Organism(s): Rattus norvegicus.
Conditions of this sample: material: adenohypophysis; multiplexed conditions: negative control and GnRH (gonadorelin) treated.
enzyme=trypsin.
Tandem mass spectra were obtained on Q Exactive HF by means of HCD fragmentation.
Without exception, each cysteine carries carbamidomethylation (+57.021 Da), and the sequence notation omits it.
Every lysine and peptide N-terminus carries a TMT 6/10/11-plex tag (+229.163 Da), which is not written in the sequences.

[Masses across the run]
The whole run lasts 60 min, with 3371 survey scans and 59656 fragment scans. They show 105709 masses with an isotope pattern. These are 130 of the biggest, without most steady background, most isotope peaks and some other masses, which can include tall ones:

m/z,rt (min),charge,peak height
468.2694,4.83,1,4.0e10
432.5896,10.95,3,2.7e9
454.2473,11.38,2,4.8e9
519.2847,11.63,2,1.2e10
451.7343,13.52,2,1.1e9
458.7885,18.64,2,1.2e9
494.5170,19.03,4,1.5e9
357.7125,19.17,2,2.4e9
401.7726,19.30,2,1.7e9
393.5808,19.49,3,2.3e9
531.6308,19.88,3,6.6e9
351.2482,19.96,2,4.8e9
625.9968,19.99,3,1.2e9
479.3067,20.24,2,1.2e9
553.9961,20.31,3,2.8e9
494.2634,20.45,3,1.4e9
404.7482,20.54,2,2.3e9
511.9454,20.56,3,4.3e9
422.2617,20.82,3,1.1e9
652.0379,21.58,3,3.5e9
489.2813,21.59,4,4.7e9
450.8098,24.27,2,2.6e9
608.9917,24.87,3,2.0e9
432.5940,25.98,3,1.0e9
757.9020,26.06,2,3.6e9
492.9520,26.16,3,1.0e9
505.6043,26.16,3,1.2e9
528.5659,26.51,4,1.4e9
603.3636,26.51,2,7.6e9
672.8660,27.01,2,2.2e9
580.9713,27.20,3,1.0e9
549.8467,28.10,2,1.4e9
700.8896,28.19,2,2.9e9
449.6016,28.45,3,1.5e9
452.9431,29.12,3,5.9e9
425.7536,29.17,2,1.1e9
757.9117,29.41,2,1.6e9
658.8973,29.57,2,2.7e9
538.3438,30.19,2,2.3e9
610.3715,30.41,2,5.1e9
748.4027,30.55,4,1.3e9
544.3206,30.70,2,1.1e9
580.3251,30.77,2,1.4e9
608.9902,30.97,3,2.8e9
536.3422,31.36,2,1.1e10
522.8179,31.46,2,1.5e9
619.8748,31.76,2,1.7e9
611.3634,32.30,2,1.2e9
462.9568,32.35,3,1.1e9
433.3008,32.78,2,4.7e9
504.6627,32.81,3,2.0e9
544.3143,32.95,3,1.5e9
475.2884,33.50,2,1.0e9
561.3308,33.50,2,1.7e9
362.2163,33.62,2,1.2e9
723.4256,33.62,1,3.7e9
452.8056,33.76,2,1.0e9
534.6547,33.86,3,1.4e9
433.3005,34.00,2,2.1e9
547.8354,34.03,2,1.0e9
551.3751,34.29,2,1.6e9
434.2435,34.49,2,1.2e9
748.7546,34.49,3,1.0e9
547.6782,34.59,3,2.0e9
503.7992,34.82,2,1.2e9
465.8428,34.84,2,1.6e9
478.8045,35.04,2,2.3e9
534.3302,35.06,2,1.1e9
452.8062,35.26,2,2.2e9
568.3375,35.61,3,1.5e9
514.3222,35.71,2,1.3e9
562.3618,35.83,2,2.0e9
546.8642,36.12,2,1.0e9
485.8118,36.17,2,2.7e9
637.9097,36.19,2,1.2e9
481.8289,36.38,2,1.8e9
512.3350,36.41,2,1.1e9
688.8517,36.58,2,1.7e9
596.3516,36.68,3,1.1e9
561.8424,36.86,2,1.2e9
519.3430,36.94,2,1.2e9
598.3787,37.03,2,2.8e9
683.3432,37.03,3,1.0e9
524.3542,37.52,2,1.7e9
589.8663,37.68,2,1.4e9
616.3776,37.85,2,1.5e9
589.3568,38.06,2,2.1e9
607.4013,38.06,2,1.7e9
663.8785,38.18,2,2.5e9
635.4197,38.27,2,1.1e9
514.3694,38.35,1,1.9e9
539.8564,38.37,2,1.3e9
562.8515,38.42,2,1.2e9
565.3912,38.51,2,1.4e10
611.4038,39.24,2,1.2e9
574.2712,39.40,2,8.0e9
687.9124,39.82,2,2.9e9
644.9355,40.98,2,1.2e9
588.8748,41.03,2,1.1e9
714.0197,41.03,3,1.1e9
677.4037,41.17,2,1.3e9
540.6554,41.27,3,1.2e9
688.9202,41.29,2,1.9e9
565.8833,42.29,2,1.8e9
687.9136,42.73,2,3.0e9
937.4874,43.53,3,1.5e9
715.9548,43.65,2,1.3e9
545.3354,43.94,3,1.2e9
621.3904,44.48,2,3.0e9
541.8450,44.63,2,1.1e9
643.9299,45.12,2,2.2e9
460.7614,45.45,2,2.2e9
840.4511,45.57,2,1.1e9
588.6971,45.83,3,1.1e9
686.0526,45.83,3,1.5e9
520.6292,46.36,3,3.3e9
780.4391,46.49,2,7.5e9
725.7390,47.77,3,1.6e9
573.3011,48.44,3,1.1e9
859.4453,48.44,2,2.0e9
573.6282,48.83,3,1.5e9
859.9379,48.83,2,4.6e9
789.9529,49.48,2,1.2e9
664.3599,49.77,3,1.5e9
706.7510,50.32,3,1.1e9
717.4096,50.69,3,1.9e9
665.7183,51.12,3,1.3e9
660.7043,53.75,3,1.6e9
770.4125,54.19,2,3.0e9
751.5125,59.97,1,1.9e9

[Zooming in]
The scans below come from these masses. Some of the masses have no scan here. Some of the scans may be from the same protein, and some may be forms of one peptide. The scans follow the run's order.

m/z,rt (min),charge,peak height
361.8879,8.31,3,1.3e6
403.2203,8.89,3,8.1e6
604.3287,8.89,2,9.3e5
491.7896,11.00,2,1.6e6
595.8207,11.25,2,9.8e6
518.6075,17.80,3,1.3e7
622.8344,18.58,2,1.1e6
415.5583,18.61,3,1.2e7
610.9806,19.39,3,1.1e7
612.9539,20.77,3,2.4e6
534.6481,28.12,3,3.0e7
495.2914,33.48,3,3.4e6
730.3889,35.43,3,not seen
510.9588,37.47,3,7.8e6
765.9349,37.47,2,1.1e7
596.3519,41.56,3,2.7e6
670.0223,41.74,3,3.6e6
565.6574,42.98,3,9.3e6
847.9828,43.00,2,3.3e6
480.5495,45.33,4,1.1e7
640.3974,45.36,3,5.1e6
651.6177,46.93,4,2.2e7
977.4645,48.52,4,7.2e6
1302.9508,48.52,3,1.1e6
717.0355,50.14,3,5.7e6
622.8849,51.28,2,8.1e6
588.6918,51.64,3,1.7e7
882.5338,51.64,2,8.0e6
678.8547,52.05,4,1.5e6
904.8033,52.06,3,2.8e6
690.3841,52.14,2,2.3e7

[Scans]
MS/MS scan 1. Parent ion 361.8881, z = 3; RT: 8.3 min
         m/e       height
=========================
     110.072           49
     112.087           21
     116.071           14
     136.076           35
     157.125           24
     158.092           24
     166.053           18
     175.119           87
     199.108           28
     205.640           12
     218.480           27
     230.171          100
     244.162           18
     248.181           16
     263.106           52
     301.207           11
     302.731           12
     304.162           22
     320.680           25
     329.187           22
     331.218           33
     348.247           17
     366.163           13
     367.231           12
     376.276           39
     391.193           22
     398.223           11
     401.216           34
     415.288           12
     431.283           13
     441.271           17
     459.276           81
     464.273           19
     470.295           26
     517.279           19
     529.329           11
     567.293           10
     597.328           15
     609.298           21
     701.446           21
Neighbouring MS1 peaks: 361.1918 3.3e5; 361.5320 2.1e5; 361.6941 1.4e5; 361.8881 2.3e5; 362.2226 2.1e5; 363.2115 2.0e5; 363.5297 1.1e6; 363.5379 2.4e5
Matched peaks:
| m/z | ion |
|---|---|
| 175.119 | y1 +R |
| 304.162 | y2 +E |
| 401.216 | y3 +P |
| 331.218 | b1 +T |
| 244.162 | b2++ +R |
| 158.092 | y1-NH3 |
| 470.295 | b2-NH3 |
| 112.087 | imm(R-NH3) |
| 230.171 | intact tag |
Best match: TRPVPER
Posterior probability: 0.98

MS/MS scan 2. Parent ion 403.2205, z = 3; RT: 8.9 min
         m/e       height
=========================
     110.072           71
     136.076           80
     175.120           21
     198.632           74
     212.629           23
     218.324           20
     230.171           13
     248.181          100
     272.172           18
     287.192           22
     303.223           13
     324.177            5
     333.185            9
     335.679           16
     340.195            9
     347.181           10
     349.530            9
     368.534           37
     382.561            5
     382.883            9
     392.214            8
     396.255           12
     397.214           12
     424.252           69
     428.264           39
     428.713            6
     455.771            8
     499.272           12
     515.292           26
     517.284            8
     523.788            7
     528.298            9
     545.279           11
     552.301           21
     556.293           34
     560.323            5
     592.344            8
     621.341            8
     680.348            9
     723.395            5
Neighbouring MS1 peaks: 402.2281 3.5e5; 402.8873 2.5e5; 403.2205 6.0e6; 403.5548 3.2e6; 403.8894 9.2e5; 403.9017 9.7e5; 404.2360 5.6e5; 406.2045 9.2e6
Matched peaks:
| m/z | ion |
|---|---|
| 175.120 | y1 +R |
| 428.264 | y4 +PGV |
| 515.292 | y5 +S |
| 287.192 | b1 +G |
| 499.272 | b3 +PN[+0.9840] |
| 556.293 | b4 +G |
| 347.181 | b5++ +H |
| 528.298 | a4 |
| 397.214 | prec-H2O+++ |
| 110.072 | imm(H) |
| 230.171 | intact tag |
Best match: GPN[+0.9840]GHSPGVR
Posterior probability: 0.95

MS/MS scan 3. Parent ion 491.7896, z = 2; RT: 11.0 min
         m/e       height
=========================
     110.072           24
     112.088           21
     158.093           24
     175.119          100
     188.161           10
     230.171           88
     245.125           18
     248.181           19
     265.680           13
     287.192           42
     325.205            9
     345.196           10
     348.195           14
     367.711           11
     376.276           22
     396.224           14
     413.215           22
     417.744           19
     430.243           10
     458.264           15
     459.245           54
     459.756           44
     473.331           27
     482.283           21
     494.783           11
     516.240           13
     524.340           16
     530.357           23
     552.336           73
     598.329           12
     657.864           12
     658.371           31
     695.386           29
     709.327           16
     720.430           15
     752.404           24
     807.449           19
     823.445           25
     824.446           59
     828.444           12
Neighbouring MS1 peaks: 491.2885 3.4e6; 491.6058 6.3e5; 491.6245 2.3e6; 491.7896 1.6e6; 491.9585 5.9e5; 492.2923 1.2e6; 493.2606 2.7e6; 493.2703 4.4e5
Matched peaks:
| m/z | ion |
|---|---|
| 175.119 | y1 +R |
| 430.243 | y4 +PAS |
| 598.329 | y6 +PA |
| 695.386 | y7 +P |
| 348.195 | y7++ |
| 287.192 | b1 +G |
| 552.336 | b4 +PPA |
| 720.430 | b6 +PA |
| 807.449 | b7 +S |
| 158.093 | y1-NH3 |
| 245.125 | y2-NH3 |
| 413.215 | y4-NH3 |
| 524.340 | a4 |
| 482.283 | prec-H2O++ |
| 112.088 | imm(R-NH3) |
| 230.171 | intact tag |
Best match: GPPAPASR selected as M+1
Posterior probability: 0.98

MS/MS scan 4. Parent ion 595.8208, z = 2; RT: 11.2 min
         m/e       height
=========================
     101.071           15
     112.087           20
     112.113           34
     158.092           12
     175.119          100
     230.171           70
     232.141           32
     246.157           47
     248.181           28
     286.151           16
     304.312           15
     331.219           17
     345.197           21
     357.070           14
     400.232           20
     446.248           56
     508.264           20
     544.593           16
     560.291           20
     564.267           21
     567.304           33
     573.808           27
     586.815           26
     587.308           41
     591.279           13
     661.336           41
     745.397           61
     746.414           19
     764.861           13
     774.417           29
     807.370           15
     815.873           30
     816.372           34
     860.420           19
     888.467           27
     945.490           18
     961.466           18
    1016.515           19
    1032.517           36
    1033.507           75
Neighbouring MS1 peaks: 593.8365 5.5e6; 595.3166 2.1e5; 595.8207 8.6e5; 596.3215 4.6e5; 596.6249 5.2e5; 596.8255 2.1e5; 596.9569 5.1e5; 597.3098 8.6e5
Matched peaks:
| m/z | ion |
|---|---|
| 175.119 | y1 +R |
| 745.397 | y6 |
| 860.420 | y7 +D |
| 331.219 | b1 +T |
| 446.248 | b2 +D |
| 560.291 | b3 +N |
| 661.336 | b4 +T |
| 774.417 | b5 +L |
| 888.467 | b6 +N |
| 1016.515 | b7 +Q |
| 158.092 | y1-NH3 |
| 286.151 | y2-NH3 |
| 586.815 | prec-H2O++ |
| 587.308 | prec-NH3++ |
| 101.071 | imm(Q) |
| 112.087 | imm(R-NH3) |
| 230.171 | intact tag |
Best match: TDNTLNQR
Posterior probability: 0.99

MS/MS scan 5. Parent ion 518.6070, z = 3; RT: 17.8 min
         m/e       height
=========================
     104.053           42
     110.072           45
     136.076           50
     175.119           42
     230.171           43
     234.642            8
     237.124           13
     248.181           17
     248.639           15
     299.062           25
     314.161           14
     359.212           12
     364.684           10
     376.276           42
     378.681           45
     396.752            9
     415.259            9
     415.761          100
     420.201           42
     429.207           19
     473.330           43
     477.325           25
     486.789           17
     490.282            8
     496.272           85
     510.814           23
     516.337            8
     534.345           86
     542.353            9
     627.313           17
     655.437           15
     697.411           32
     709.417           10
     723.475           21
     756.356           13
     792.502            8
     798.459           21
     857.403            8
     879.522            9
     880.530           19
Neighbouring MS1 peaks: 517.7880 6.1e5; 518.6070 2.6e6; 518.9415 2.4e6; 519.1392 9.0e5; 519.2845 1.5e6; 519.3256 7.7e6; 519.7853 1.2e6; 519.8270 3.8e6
Matched peaks:
| m/z | ion |
|---|---|
| 376.276 | y1 +K |
| 477.325 | y2 +T |
| 534.345 | y3 +G |
| 697.411 | y4 +Y |
| 798.459 | y5 +T |
| 359.212 | b1 +E |
| 496.272 | b2 +H |
| 248.639 | b2++ |
| 627.313 | b3 +M |
| 314.161 | b3++ |
| 756.356 | b4 +E |
| 378.681 | b4++ |
| 857.403 | b5 +T |
| 429.207 | b5++ |
| 516.337 | y3-H2O |
| 420.201 | b5-H2O++ |
| 104.053 | imm(M) |
| 110.072 | imm(H) |
| 136.076 | imm(Y) |
| 230.171 | intact tag |
Best match: EHMETYGTK
Posterior probability: 0.99

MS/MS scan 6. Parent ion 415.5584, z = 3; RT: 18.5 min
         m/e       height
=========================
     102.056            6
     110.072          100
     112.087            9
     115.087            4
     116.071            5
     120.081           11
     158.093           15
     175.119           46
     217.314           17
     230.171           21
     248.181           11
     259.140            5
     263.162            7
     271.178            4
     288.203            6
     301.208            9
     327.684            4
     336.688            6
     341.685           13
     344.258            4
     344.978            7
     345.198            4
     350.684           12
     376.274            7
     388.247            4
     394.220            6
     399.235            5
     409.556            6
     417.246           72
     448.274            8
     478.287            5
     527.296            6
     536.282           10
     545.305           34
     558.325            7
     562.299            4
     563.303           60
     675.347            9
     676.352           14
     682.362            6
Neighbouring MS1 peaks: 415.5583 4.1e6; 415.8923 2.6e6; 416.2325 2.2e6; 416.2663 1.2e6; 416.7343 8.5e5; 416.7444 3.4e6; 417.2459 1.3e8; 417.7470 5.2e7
Matched peaks:
| m/z | ion |
|---|---|
| 175.119 | y1 +R |
| 288.203 | y2 +L |
| 545.305 | y4 +EQ |
| 682.362 | y5 +H |
| 341.685 | y5++ |
| 301.208 | b1 +A |
| 448.274 | b2 +F |
| 563.303 | b3 +D |
| 350.684 | b4++ +H |
| 158.093 | y1-NH3 |
| 271.178 | y2-NH3 |
| 399.235 | y3-NH3 |
| 527.296 | y4-H2O |
| 409.556 | prec-H2O+++ |
| 102.056 | imm(E) |
| 110.072 | imm(H) |
| 112.087 | imm(R-NH3) |
| 120.081 | imm(F) |
| 230.171 | intact tag |
Best match: AFDHEQLR
Posterior probability: 0.99

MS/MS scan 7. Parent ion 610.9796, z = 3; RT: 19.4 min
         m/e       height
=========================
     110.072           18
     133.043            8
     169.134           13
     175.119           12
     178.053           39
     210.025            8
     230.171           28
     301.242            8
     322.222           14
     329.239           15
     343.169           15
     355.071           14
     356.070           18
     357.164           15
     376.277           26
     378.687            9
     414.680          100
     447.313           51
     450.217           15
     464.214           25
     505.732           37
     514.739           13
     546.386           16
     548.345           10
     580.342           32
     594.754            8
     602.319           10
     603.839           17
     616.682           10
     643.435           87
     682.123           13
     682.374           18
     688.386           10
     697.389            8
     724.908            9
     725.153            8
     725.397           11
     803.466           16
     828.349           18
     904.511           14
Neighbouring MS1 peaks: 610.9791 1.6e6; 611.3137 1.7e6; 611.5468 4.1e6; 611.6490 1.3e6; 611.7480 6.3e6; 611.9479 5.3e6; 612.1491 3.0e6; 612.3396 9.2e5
Matched peaks:
| m/z | ion |
|---|---|
| 376.277 | y1 +K |
| 447.313 | y2 +A |
| 546.386 | y3 +V |
| 643.435 | y4 +P |
| 322.222 | y4++ |
| 803.466 | y5 +C |
| 904.511 | y6 +T |
| 357.164 | b4++ |
| 828.349 | b5 +D |
| 414.680 | b5++ |
| 464.214 | b6++ +V |
| 514.739 | b7++ +T |
| 594.754 | b8++ +C |
| 505.732 | b7-H2O++ |
| 110.072 | imm(H) |
| 133.043 | imm(C(cam)) |
| 230.171 | intact tag |
Best match: ECGHDVTCPVAK
Posterior probability: 0.99

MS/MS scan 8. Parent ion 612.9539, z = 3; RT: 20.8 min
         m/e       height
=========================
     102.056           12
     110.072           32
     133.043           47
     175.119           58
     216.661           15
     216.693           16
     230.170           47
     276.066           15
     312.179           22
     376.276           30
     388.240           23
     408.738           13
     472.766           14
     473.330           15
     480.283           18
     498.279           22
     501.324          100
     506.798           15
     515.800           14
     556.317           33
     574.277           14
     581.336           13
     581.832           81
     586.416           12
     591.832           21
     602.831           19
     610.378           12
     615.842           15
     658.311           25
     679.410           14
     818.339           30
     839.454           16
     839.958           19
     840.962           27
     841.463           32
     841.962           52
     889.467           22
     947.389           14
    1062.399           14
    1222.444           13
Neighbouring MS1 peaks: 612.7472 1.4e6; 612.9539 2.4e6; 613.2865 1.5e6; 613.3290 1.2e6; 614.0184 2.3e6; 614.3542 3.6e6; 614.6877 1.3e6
Matched peaks:
| m/z | ion |
|---|---|
| 175.119 | y1 +R |
| 312.179 | y2 +H |
| 498.279 | y4 +SV |
| 658.311 | y5 +C |
| 818.339 | y6 +C |
| 947.389 | y7 +E |
| 1222.444 | y9 +CD |
| 388.240 | b2 +GT |
| 501.324 | b3 +L |
| 889.467 | b6 +ICD |
| 473.330 | a3 |
| 102.056 | imm(E) |
| 110.072 | imm(H) |
| 133.043 | imm(C(cam)) |
| 230.170 | intact tag |
Best match: GTLICDECCSVHR selected as M+1
Posterior probability: 0.99

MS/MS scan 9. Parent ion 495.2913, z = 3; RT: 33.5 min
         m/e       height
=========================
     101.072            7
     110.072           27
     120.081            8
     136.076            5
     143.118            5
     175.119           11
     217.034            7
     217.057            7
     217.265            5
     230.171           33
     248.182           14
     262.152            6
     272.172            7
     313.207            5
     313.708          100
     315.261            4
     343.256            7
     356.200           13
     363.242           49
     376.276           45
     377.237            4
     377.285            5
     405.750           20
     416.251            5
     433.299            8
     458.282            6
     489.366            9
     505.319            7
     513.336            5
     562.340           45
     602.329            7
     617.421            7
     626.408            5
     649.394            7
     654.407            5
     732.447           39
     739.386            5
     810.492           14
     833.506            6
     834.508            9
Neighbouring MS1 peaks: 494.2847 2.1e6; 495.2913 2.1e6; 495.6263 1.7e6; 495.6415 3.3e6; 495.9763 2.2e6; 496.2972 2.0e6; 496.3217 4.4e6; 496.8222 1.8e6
Matched peaks:
| m/z | ion |
|---|---|
| 376.276 | y1 +K |
| 489.366 | y2 +I |
| 617.421 | y3 +Q |
| 416.251 | b1 +W |
| 602.329 | b2 +W |
| 739.386 | b3 +H |
| 101.072 | imm(Q) |
| 110.072 | imm(H) |
| 230.171 | intact tag |
Best match: WWHQQIK
Posterior probability: 0.99

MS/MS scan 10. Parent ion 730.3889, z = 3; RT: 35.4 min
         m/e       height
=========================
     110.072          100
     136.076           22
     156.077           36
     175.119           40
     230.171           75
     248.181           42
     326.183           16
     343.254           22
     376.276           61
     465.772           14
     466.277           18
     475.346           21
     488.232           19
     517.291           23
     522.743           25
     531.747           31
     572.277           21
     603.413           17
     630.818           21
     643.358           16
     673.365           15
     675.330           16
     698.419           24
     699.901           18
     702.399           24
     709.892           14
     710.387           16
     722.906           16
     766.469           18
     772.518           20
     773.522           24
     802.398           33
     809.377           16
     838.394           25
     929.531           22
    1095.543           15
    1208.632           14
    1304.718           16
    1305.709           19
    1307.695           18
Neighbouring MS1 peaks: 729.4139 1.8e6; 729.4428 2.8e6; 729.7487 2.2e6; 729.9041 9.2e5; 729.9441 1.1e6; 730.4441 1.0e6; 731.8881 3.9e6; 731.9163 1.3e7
Matched peaks:
| m/z | ion |
|---|---|
| 376.276 | y1 +K |
| 475.346 | y2 +V |
| 603.413 | y3 +Q |
| 766.469 | y4 +Y |
| 929.531 | y5 +Y |
| 675.330 | b4 |
| 838.394 | b5 +Y |
| 488.232 | b6++ +H |
| 531.747 | b7++ +S |
| 630.818 | b9++ +VV |
| 522.743 | b7-H2O++ |
| 572.277 | b8-H2O++ |
| 110.072 | imm(H) |
| 136.076 | imm(Y) |
| 230.171 | intact tag |
Best match: AMNEYHSVVYYQVK
Posterior probability: 0.99

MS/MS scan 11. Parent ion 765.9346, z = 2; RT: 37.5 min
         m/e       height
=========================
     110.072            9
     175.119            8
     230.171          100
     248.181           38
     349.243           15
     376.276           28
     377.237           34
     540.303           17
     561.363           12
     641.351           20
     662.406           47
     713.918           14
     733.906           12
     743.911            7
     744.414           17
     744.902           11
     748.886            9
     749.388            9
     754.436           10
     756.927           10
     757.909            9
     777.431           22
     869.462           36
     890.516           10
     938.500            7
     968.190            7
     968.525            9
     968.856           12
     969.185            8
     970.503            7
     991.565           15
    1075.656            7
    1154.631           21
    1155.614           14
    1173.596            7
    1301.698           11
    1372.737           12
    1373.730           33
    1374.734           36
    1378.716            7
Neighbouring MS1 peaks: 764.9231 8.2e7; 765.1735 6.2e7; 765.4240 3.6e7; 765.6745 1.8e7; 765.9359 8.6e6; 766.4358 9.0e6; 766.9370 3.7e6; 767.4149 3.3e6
Matched peaks:
| m/z | ion |
|---|---|
| 376.276 | y1 +K |
| 662.406 | y4 +TGQ |
| 777.431 | y5 +D |
| 890.516 | y6 +I |
| 991.565 | y7 +T |
| 1154.631 | y8 +Y |
| 377.237 | b1 +F |
| 540.303 | b2 +Y |
| 641.351 | b3 +T |
| 754.436 | b4 +I |
| 869.462 | b5 +D |
| 970.503 | b6 +T |
| 349.243 | a1 |
| 756.927 | prec-H2O++ |
| 230.171 | intact tag |
Best match: FYTIDTGQK
Posterior probability: 0.99

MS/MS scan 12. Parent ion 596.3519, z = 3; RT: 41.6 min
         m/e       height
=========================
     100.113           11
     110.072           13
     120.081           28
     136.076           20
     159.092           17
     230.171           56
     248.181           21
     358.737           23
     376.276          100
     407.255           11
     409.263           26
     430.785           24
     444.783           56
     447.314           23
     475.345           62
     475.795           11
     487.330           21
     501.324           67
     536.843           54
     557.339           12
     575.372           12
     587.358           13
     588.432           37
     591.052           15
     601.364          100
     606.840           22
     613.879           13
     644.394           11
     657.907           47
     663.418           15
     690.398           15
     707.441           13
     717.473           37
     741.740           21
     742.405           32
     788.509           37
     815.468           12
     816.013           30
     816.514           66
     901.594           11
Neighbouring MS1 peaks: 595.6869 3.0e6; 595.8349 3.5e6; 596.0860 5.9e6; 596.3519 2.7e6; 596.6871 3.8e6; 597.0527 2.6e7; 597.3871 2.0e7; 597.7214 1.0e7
Matched peaks:
| m/z | ion |
|---|---|
| 376.276 | y1 +K |
| 447.314 | y2 +A |
| 575.372 | y3 +Q |
| 690.398 | y4 +D |
| 475.795 | b6++ |
| 606.840 | b8++ +FD |
| 120.081 | imm(F) |
| 159.092 | imm(W) |
| 230.171 | intact tag |
Best match: RPLPAWFDQAK
Posterior probability: 0.99

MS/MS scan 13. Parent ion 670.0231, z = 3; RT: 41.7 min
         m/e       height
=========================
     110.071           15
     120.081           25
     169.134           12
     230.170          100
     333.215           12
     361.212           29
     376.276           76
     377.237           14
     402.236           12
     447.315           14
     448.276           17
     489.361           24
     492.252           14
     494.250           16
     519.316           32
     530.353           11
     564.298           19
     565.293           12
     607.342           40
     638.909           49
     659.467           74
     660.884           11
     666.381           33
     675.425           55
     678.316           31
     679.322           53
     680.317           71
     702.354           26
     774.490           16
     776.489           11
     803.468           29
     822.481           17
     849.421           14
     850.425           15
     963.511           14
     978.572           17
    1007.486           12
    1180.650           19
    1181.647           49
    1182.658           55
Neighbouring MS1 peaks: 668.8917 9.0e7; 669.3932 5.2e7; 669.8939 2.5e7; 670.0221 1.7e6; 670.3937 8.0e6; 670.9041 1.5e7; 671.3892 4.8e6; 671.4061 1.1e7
Matched peaks:
| m/z | ion |
|---|---|
| 376.276 | y1 +K |
| 447.315 | y2 +A |
| 607.342 | y3 +C |
| 803.468 | y5 +PV |
| 402.236 | y5++ |
| 702.354 | b4 |
| 849.421 | b5 +F |
| 1007.486 | b7 +TG |
| 120.081 | imm(F) |
| 230.170 | intact tag |
| 850.425 | b5 M+1 |
Best match: EDIDFTGPTPVCAK
Posterior probability: 0.99

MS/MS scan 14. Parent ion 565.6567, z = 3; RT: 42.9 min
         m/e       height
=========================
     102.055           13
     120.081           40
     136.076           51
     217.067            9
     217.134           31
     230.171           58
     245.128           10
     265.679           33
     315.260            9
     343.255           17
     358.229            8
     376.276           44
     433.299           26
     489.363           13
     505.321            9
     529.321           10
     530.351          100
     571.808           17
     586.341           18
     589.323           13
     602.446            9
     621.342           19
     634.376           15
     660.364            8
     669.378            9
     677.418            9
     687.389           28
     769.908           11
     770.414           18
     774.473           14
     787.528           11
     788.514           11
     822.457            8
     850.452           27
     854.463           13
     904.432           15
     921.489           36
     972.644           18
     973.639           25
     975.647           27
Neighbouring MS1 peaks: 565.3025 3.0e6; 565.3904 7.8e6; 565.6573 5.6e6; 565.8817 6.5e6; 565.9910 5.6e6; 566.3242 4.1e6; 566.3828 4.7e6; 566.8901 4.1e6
Matched peaks:
| m/z | ion |
|---|---|
| 376.276 | y1 +K |
| 433.299 | y2 +G |
| 530.351 | y3 +P |
| 265.679 | y3++ |
| 677.418 | y4 +F |
| 774.473 | y5 +P |
| 358.229 | b1 +Q |
| 586.341 | b3 +LD |
| 687.389 | b4 +T |
| 850.452 | b5 +Y |
| 921.489 | b6 +A |
| 660.364 | y10-H2O++ |
| 822.457 | a5 |
| 217.134 | internal-PF-CO |
| 245.128 | internal-PF |
| 120.081 | imm(F) |
| 136.076 | imm(Y) |
| 230.171 | intact tag |
Best match: QLDTYAPFPGK
Posterior probability: 0.99

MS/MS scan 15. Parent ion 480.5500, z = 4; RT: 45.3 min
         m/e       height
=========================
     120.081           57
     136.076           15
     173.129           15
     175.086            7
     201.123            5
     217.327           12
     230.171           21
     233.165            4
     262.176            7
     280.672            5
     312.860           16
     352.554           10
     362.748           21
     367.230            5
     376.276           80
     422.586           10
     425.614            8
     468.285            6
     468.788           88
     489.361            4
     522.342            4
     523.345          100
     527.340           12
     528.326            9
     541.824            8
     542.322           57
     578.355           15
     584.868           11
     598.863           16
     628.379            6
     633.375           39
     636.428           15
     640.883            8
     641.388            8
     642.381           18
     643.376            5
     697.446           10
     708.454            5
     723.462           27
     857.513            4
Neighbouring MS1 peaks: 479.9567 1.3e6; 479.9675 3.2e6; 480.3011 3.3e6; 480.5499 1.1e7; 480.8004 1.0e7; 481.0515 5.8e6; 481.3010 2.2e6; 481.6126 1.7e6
Matched peaks:
| m/z | ion |
|---|---|
| 376.276 | y1 +K |
| 523.345 | y2 +F |
| 262.176 | y2++ |
| 636.428 | y3 +L |
| 723.462 | y4 +S |
| 367.230 | b1 +H |
| 362.748 | b2++ +K |
| 468.788 | b4++ +PD |
| 312.860 | b4+++ |
| 542.322 | b5++ +F |
| 598.863 | b6++ +I |
| 642.381 | b7++ +S |
| 633.375 | b7-H2O++ |
| 173.129 | internal-IS-CO |
| 201.123 | internal-IS |
| 120.081 | imm(F) |
| 230.171 | intact tag |
Best match: HKPDFISLFK
Posterior probability: 0.99

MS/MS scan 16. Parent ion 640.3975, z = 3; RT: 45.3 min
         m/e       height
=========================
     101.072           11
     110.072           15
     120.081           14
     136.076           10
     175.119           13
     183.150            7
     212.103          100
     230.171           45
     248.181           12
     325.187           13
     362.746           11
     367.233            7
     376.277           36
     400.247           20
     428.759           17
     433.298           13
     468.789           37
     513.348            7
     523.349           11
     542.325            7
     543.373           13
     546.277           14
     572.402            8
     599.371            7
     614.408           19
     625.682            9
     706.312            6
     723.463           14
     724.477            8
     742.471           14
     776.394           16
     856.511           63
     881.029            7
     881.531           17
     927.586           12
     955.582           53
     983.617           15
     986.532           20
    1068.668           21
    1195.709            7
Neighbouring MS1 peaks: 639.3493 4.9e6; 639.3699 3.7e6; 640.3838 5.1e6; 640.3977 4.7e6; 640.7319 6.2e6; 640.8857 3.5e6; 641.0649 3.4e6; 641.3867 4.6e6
The same neutral mass as scan 15, in a different charge state and at about the same time. The peaks in common include that scan's b1, b2++, b4++, b5++, y1, y2 and y4.
Matched peaks:
| m/z | ion |
|---|---|
| 376.277 | y1 +K |
| 523.349 | y2 +F |
| 723.463 | y4 +SL |
| 983.617 | y6 +FI |
| 1195.709 | y8 +PD |
| 367.233 | b1 +H |
| 724.477 | b2 +K |
| 362.746 | b2++ |
| 468.789 | b4++ +PD |
| 542.325 | b5++ +F |
| 110.072 | imm(H) |
| 120.081 | imm(F) |
| 230.171 | intact tag |
Best match: HKPDFISLFK
Posterior probability: 0.99

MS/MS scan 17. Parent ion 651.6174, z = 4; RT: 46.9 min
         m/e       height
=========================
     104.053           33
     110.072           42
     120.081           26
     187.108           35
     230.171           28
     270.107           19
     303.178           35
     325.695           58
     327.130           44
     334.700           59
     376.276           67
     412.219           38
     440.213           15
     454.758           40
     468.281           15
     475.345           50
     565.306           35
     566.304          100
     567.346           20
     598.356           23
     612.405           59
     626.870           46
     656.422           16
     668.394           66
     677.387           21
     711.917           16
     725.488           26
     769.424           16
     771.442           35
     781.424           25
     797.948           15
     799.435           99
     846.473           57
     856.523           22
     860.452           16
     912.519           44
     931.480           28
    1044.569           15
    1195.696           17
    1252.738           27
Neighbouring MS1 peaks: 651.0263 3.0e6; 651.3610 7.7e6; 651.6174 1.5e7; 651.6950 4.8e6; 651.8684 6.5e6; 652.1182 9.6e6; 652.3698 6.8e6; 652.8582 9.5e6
Matched peaks:
| m/z | ion |
|---|---|
| 376.276 | y1 +K |
| 475.345 | y2 +V |
| 612.405 | y3 +H |
| 725.488 | y4 +L |
| 856.523 | y5 +M |
| 1195.696 | y8 +PEL |
| 598.356 | y8++ |
| 1252.738 | y9 +G |
| 626.870 | y9++ |
| 711.917 | y11++ +GI |
| 797.948 | y13++ +GD |
| 846.473 | y14++ +P |
| 468.281 | b2 +HT |
| 567.346 | b3 +V |
| 668.394 | b4 +T |
| 334.700 | b4++ |
| 799.435 | b5 +M |
| 912.519 | b6 +I |
| 325.695 | b4-H2O++ |
| 781.424 | b5-H2O |
| 771.442 | a5 |
| 270.107 | internal-PGD |
| 327.130 | internal-PGDG |
| 440.213 | internal-PGDGI |
| 104.053 | imm(M) |
| 110.072 | imm(H) |
| 230.171 | intact tag |
Best match: HTVTMIPGDGIGPELMLHVK
Posterior probability: 0.99

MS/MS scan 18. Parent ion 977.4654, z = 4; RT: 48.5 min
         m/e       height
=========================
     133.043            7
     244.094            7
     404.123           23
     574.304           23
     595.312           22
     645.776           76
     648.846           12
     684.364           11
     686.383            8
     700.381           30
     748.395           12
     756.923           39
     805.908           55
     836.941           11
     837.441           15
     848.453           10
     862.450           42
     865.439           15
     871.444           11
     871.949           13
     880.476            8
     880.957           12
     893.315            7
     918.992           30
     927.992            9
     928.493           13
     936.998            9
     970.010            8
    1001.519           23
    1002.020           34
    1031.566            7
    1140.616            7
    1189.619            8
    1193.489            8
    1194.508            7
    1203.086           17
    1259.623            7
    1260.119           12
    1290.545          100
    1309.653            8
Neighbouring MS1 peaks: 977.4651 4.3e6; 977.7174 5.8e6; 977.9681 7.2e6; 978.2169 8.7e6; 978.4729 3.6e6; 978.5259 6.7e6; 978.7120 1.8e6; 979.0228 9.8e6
Matched peaks:
| m/z | ion |
|---|---|
| 1193.489 | y9 |
| 1290.545 | y10 +P |
| 645.776 | y10++ |
| 574.304 | b3 +TQD |
| 865.439 | b6 +GPH |
| 1189.619 | b9 +PIN |
| 595.312 | b9++ |
| 700.381 | b11++ +PL |
| 756.923 | b12++ +I |
| 836.941 | b13++ +C |
| 936.998 | b15++ +SL |
| 1001.519 | b16++ +E |
| 1203.086 | b19++ +CQD |
| 1259.623 | b20++ +L |
| 871.444 | b14-H2O++ |
| 871.949 | b14-NH3++ |
| 927.992 | b15-H2O++ |
| 928.493 | b15-NH3++ |
| 837.441 | a6 |
| 244.094 | internal-QD |
| 404.123 | internal-CQD |
| 133.043 | imm(C(cam)) |
| 1002.020 | b16++ M+1 |
| 1260.119 | b20++ M+1 |
Best match: TQDGPHPINPLICSLECQDLVPPSEEWETCR
Posterior probability: 0.90

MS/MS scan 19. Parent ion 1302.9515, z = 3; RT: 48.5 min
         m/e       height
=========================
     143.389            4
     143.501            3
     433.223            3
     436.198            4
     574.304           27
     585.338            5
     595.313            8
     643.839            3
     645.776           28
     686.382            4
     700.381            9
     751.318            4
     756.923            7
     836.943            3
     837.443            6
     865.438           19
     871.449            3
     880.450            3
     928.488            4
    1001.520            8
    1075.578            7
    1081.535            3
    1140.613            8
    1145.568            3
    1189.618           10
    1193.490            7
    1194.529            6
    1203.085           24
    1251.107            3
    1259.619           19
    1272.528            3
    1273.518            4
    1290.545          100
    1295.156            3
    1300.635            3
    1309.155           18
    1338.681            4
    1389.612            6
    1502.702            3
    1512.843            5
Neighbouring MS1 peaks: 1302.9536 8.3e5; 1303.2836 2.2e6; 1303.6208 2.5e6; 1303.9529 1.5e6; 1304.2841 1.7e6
The same neutral mass as scan 18, at another charge and at about the same time. Shared peaks include that scan's b12++, b13++, b16++, b19++, b20++, y9, y10 and y10++.
Matched peaks:
| m/z | ion |
|---|---|
| 436.198 | y3 +TCR |
| 751.318 | y5 +WE |
| 1193.490 | y9 |
| 1290.545 | y10 +P |
| 645.776 | y10++ |
| 1389.612 | y11 +V |
| 1502.702 | y12 +L |
| 574.304 | b3 +TQD |
| 865.438 | b6 +GPH |
| 433.223 | b6++ |
| 1075.578 | b8 +PI |
| 1189.618 | b9 +N |
| 595.313 | b9++ |
| 643.839 | b10++ +P |
| 700.381 | b11++ +L |
| 1512.843 | b12 +I |
| 756.923 | b12++ |
| 836.943 | b13++ +C |
| 880.450 | b14++ +S |
| 1001.520 | b16++ +LE |
| 1081.535 | b17++ +C |
| 1145.568 | b18++ +Q |
| 1203.085 | b19++ +D |
| 1259.619 | b20++ +L |
| 1309.155 | b21++ +V |
| 1272.528 | y10-H2O |
| 1273.518 | y10-NH3 |
| 871.449 | b14-H2O++ |
| 928.488 | b15-NH3++ |
| 1251.107 | b20-NH3++ |
| 1300.635 | b21-NH3++ |
| 837.443 | a6 |
Best match: TQDGPHPINPLICSLECQDLVPPSEEWETCR
Posterior probability: 0.99

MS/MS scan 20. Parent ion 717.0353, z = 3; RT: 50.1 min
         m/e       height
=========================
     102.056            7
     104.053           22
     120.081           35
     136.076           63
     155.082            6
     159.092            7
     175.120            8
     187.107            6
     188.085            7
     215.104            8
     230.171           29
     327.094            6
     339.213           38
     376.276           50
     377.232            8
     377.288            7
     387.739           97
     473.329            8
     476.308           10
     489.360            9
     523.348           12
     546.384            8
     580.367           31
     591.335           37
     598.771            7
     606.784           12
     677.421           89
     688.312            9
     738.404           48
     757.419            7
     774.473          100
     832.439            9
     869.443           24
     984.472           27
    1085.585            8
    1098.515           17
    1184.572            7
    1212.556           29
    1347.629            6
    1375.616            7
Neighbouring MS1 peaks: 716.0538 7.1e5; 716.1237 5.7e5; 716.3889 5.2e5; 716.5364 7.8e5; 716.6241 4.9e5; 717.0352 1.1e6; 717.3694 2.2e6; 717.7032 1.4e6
Matched peaks:
| m/z | ion |
|---|---|
| 376.276 | y1 +K |
| 523.348 | y2 +F |
| 580.367 | y3 +G |
| 677.421 | y4 +P |
| 339.213 | y4++ |
| 774.473 | y5 +P |
| 387.739 | y5++ |
| 476.308 | b2 +FV |
| 591.335 | b3 +D |
| 738.404 | b4 +F |
| 869.443 | b5 +M |
| 984.472 | b6 +D |
| 1098.515 | b7 +N |
| 1212.556 | b8 +N |
| 1375.616 | b9 +Y |
| 1347.629 | a9 |
| 155.082 | internal-PG |
| 187.107 | internal-VD-CO |
| 215.104 | internal-VD |
| 104.053 | imm(M) |
| 120.081 | imm(F) |
| 136.076 | imm(Y) |
| 230.171 | intact tag |
Best match: FVDFMDNNYPPGFK
Posterior probability: 0.99

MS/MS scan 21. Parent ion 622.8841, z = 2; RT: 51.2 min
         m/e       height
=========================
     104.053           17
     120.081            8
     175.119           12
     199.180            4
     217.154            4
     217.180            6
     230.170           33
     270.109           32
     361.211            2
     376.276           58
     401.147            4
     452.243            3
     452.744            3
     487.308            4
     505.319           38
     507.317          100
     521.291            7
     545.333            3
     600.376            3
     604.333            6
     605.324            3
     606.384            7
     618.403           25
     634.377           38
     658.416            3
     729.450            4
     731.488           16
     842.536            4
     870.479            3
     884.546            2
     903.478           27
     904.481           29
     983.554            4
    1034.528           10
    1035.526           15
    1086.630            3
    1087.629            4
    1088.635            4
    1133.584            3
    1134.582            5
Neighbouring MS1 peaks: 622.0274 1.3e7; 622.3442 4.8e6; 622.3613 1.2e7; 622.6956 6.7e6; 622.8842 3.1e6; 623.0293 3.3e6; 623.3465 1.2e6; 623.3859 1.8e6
Matched peaks:
| m/z | ion |
|---|---|
| 175.119 | y1 +R |
| 361.211 | b1 +M |
| 545.333 | b3 +LA |
| 658.416 | b4 +L |
| 729.450 | b5 +A |
| 842.536 | b6 +L |
| 104.053 | imm(M) |
| 230.170 | intact tag |
Best match: MLALALLDR
Posterior probability: 0.90

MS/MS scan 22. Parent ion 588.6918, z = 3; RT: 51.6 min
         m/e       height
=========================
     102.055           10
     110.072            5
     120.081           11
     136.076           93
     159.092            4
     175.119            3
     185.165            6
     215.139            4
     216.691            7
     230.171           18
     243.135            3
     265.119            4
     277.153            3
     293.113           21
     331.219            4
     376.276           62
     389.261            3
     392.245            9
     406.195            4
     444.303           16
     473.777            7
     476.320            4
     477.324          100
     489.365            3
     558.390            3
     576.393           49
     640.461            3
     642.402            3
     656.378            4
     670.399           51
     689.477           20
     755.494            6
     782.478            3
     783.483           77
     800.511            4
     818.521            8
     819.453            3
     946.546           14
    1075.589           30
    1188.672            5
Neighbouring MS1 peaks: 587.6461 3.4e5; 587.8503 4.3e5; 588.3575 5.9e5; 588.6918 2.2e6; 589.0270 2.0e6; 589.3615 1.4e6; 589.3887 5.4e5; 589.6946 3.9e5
Matched peaks:
| m/z | ion |
|---|---|
| 376.276 | y1 +K |
| 477.324 | y2 +T |
| 576.393 | y3 +V |
| 689.477 | y4 +L |
| 818.521 | y5 +E |
| 331.219 | b1 +T |
| 444.303 | b2 +L |
| 670.399 | b4 +PE |
| 783.483 | b5 +L |
| 946.546 | b6 +Y |
| 1075.589 | b7 +E |
| 1188.672 | b8 +L |
| 800.511 | y5-H2O |
| 642.402 | a4 |
| 215.139 | internal-EL-CO |
| 243.135 | internal-EL |
| 265.119 | internal-YE-CO |
| 277.153 | internal-LY |
| 293.113 | internal-YE |
| 406.195 | internal-ELY |
| 102.055 | imm(E) |
| 136.076 | imm(Y) |
| 230.171 | intact tag |
Best match: TLPELYELVTK
Posterior probability: 0.99

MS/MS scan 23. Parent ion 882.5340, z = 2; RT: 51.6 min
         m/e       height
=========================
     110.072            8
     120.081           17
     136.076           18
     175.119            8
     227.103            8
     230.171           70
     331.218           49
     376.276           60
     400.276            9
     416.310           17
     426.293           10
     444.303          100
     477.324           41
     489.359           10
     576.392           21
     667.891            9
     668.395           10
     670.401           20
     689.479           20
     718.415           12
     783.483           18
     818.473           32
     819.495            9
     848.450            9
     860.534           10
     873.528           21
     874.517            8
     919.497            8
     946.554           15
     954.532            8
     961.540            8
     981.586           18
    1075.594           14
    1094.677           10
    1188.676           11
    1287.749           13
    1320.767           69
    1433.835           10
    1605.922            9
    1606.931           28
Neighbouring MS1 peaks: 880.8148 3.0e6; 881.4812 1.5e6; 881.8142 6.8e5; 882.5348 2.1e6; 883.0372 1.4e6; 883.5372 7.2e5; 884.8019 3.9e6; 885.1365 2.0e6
The same neutral mass as scan 22, at another charge and at about the same time. Recurring here: that scan's b5, b6, b7, b8, y1, y2, y3 and y4.
Matched peaks:
| m/z | ion |
|---|---|
| 376.276 | y1 +K |
| 477.324 | y2 +T |
| 576.392 | y3 +V |
| 689.479 | y4 +L |
| 981.586 | y6 +YE |
| 1094.677 | y7 +L |
| 1320.767 | y9 +PE |
| 1433.835 | y10 +L |
| 331.218 | b1 +T |
| 444.303 | b2 +L |
| 670.401 | b4 +PE |
| 783.483 | b5 +L |
| 946.554 | b6 +Y |
| 1075.594 | b7 +E |
| 1188.676 | b8 +L |
| 1287.749 | b9 +V |
| 426.293 | b2-H2O |
| 416.310 | a2 |
| 873.528 | prec-H2O++ |
| 227.103 | internal-PE |
| 136.076 | imm(Y) |
| 230.171 | intact tag |
Best match: TLPELYELVTK
Posterior probability: 0.99

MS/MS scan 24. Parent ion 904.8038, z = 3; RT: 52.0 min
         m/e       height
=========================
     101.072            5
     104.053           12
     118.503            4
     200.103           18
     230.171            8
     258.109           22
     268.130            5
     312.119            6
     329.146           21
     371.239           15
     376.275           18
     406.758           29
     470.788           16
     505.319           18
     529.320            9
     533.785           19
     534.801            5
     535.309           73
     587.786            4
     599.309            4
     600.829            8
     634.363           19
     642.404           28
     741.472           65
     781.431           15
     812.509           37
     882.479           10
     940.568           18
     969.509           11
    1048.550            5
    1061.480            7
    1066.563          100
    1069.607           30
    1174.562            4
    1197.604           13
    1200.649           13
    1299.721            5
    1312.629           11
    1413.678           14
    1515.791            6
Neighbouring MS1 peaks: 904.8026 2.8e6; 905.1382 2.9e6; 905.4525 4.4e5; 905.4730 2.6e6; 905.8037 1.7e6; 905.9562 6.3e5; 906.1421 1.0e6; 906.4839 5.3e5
Matched peaks:
| m/z | ion |
|---|---|
| 376.275 | y1 +K |
| 505.319 | y2 +E |
| 634.363 | y3 +E |
| 781.431 | y4 +F |
| 882.479 | y5 +T |
| 969.509 | y6 +S |
| 1066.563 | y7 +P |
| 533.785 | y7++ |
| 1197.604 | y8 +M |
| 599.309 | y8++ |
| 1312.629 | y9 +D |
| 1413.678 | y10 +T |
| 529.320 | b3 +AVE |
| 642.404 | b4 +I |
| 741.472 | b5 +V |
| 812.509 | b6 +A |
| 940.568 | b7 +Q |
| 1069.607 | b8 +E |
| 1200.649 | b9 +M |
| 1299.721 | b10 +V |
| 1515.791 | b12 +TD |
| 1048.550 | y7-H2O |
| 200.103 | internal-AQ |
| 258.109 | internal-QE |
| 329.146 | internal-AQE |
| 101.072 | imm(Q) |
| 104.053 | imm(M) |
| 230.171 | intact tag |
Best match: AVEIVAQEMVTDMPSTFEEK
Posterior probability: 0.99

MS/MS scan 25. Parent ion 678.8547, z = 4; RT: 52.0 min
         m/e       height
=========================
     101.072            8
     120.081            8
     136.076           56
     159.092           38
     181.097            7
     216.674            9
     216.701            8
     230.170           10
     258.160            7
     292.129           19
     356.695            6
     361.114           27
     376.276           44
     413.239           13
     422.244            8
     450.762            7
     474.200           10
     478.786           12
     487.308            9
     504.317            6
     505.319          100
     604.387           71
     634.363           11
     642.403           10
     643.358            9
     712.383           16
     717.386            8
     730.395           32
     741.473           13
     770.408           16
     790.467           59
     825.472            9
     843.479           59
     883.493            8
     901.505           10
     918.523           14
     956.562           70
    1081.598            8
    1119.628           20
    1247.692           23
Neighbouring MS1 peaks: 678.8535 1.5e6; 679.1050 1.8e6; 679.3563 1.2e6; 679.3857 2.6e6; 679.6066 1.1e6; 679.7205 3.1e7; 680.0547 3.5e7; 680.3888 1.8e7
The same neutral mass as scan 24, at another charge and at about the same time. Recurring here: that scan's b4, b5, y1, y2 and y3.
Matched peaks:
| m/z | ion |
|---|---|
| 376.276 | y1 +K |
| 505.319 | y2 +E |
| 634.363 | y3 +E |
| 642.403 | b4 |
| 741.473 | b5 +V |
| 487.308 | y2-H2O |
| 413.239 | internal-EIVA |
| 101.072 | imm(Q) |
| 120.081 | imm(F) |
| 230.170 | intact tag |
Best match: AVEIVAQEMVTDMPSTFEEK
Posterior probability: 0.90
Probable second peptide in the scan: NIGESILYQWVEK, 3+, precursor 679.72. Ions: y3 604.387, b4 643.358, b5 730.395, y4 790.467, b6 843.479, y5 918.523, b7 956.562, b8 1119.628, b9 1247.692

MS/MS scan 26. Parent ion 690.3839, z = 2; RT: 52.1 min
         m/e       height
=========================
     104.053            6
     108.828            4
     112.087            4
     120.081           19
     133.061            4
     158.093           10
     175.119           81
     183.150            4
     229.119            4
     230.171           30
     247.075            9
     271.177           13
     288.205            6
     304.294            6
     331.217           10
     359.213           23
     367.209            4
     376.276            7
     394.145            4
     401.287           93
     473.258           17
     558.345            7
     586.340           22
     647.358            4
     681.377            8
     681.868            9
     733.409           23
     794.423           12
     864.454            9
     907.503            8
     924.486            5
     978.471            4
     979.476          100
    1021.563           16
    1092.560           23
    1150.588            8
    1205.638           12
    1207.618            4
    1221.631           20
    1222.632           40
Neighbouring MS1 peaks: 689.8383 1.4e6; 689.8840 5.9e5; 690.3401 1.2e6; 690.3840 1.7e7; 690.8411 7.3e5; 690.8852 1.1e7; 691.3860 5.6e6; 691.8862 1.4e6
Matched peaks:
| m/z | ion |
|---|---|
| 175.119 | y1 +R |
| 288.205 | y2 +L |
| 401.287 | y3 +L |
| 647.358 | y5 +MD |
| 794.423 | y6 +F |
| 907.503 | y7 +L |
| 1021.563 | y8 +N |
| 359.213 | b1 +E |
| 473.258 | b2 +N |
| 586.340 | b3 +L |
| 733.409 | b4 +F |
| 864.454 | b5 +M |
| 979.476 | b6 +D |
| 1092.560 | b7 +L |
| 1205.638 | b8 +L |
| 158.093 | y1-NH3 |
| 271.177 | y2-NH3 |
| 331.217 | a1 |
| 558.345 | a3 |
| 681.377 | prec-H2O++ |
| 681.868 | prec-NH3++ |
| 229.119 | internal-DL |
| 247.075 | internal-MD |
| 394.145 | internal-FMD |
| 104.053 | imm(M) |
| 112.087 | imm(R-NH3) |
| 120.081 | imm(F) |
| 230.171 | intact tag |
Best match: ENLFMDLLR
Posterior probability: 0.99

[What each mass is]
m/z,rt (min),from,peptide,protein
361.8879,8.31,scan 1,TRPVPER,Zfyve1
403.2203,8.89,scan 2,GPN[+0.9840]GHSPGVR,Zfyve1
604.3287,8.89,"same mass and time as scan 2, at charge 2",GPN[+0.9840]GHSPGVR,Zfyve1
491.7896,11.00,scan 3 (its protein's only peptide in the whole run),GPPAPASR selected as M+1,Tubgcp2 (rests on one peptide)
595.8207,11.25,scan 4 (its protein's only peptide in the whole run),TDNTLNQR,Ptbp2 (rests on one peptide)
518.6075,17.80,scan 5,EHMETYGTK,Scp2
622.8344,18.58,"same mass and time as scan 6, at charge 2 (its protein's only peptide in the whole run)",AFDHEQLR,Pcdhgc5 (rests on one peptide)
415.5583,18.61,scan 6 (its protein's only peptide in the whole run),AFDHEQLR,Pcdhgc5 (rests on one peptide)
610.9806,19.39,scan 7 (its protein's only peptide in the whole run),ECGHDVTCPVAK,Tubgcp2 (rests on one peptide)
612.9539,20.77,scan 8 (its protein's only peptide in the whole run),GTLICDECCSVHR selected as M+1,Git2 (rests on one peptide)
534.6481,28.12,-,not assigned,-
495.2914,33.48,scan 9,WWHQQIK,Lars2
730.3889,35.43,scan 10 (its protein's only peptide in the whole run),AMNEYHSVVYYQVK,Dock2 (rests on one peptide)
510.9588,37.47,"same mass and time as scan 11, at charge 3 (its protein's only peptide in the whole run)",FYTIDTGQK,Oxr1 (rests on one peptide)
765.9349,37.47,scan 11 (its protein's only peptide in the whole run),FYTIDTGQK,Oxr1 (rests on one peptide)
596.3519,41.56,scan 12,RPLPAWFDQAK,Fuca2
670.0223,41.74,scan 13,EDIDFTGPTPVCAK,Lars2
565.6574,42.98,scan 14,QLDTYAPFPGK,Nup205
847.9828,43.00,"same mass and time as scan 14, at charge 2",QLDTYAPFPGK,Nup205
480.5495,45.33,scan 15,HKPDFISLFK,Nup205
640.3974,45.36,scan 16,HKPDFISLFK,Nup205
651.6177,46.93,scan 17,HTVTMIPGDGIGPELMLHVK,Idh3g
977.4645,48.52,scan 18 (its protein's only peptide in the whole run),TQDGPHPINPLICSLECQDLVPPSEEWETCR,Pdyn (rests on one peptide)
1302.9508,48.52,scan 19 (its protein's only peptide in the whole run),TQDGPHPINPLICSLECQDLVPPSEEWETCR,Pdyn (rests on one peptide)
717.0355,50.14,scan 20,FVDFMDNNYPPGFK,Fuca2
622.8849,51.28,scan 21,MLALALLDR,Nup205
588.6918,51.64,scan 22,TLPELYELVTK,Fuca2
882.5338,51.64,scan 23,TLPELYELVTK,Fuca2
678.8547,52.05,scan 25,AVEIVAQEMVTDMPSTFEEK,Scp2
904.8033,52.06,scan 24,AVEIVAQEMVTDMPSTFEEK,Scp2
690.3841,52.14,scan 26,ENLFMDLLR,Nup205

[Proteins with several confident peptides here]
- Scans 1 and 2: 2 peptides of Zinc finger FYVE domain-containing protein 1 (Zfyve1, D4A3T4). These scans cover residues 76-85 and 635-641 of its 777 residues.
- Scans 3 and 7: 2 peptides of Gamma-tubulin complex component (Tubgcp2, A6HXD6). These scans cover residues 462-473 and 892-899 of its 905 residues.
- Scans 5, 24 and 25: 2 peptides of Sterol carrier protein 2 (Scp2, P11915). These scans cover residues 169-177 and 251-270 of its 547 residues.
- Scans 9 and 13: 2 peptides of leucine--tRNA ligase (Lars2, A0A8I5ZU78). These scans cover residues 61-67 and 614-627 of its 902 residues.
- Scans 12, 20, 22 and 23: 3 peptides of Plasma alpha-L-fucosidase (Fuca2, Q6AYS4). These scans cover residues 36-46, 78-91 and 201-211 of its 459 residues.
- Scans 14, 15, 16, 21 and 26: 4 peptides of Nucleoporin 205 (Nup205, A0A8I5ZJ67). These scans cover residues 87-96, 870-880, 901-909 and 1535-1543 of its 2049 residues.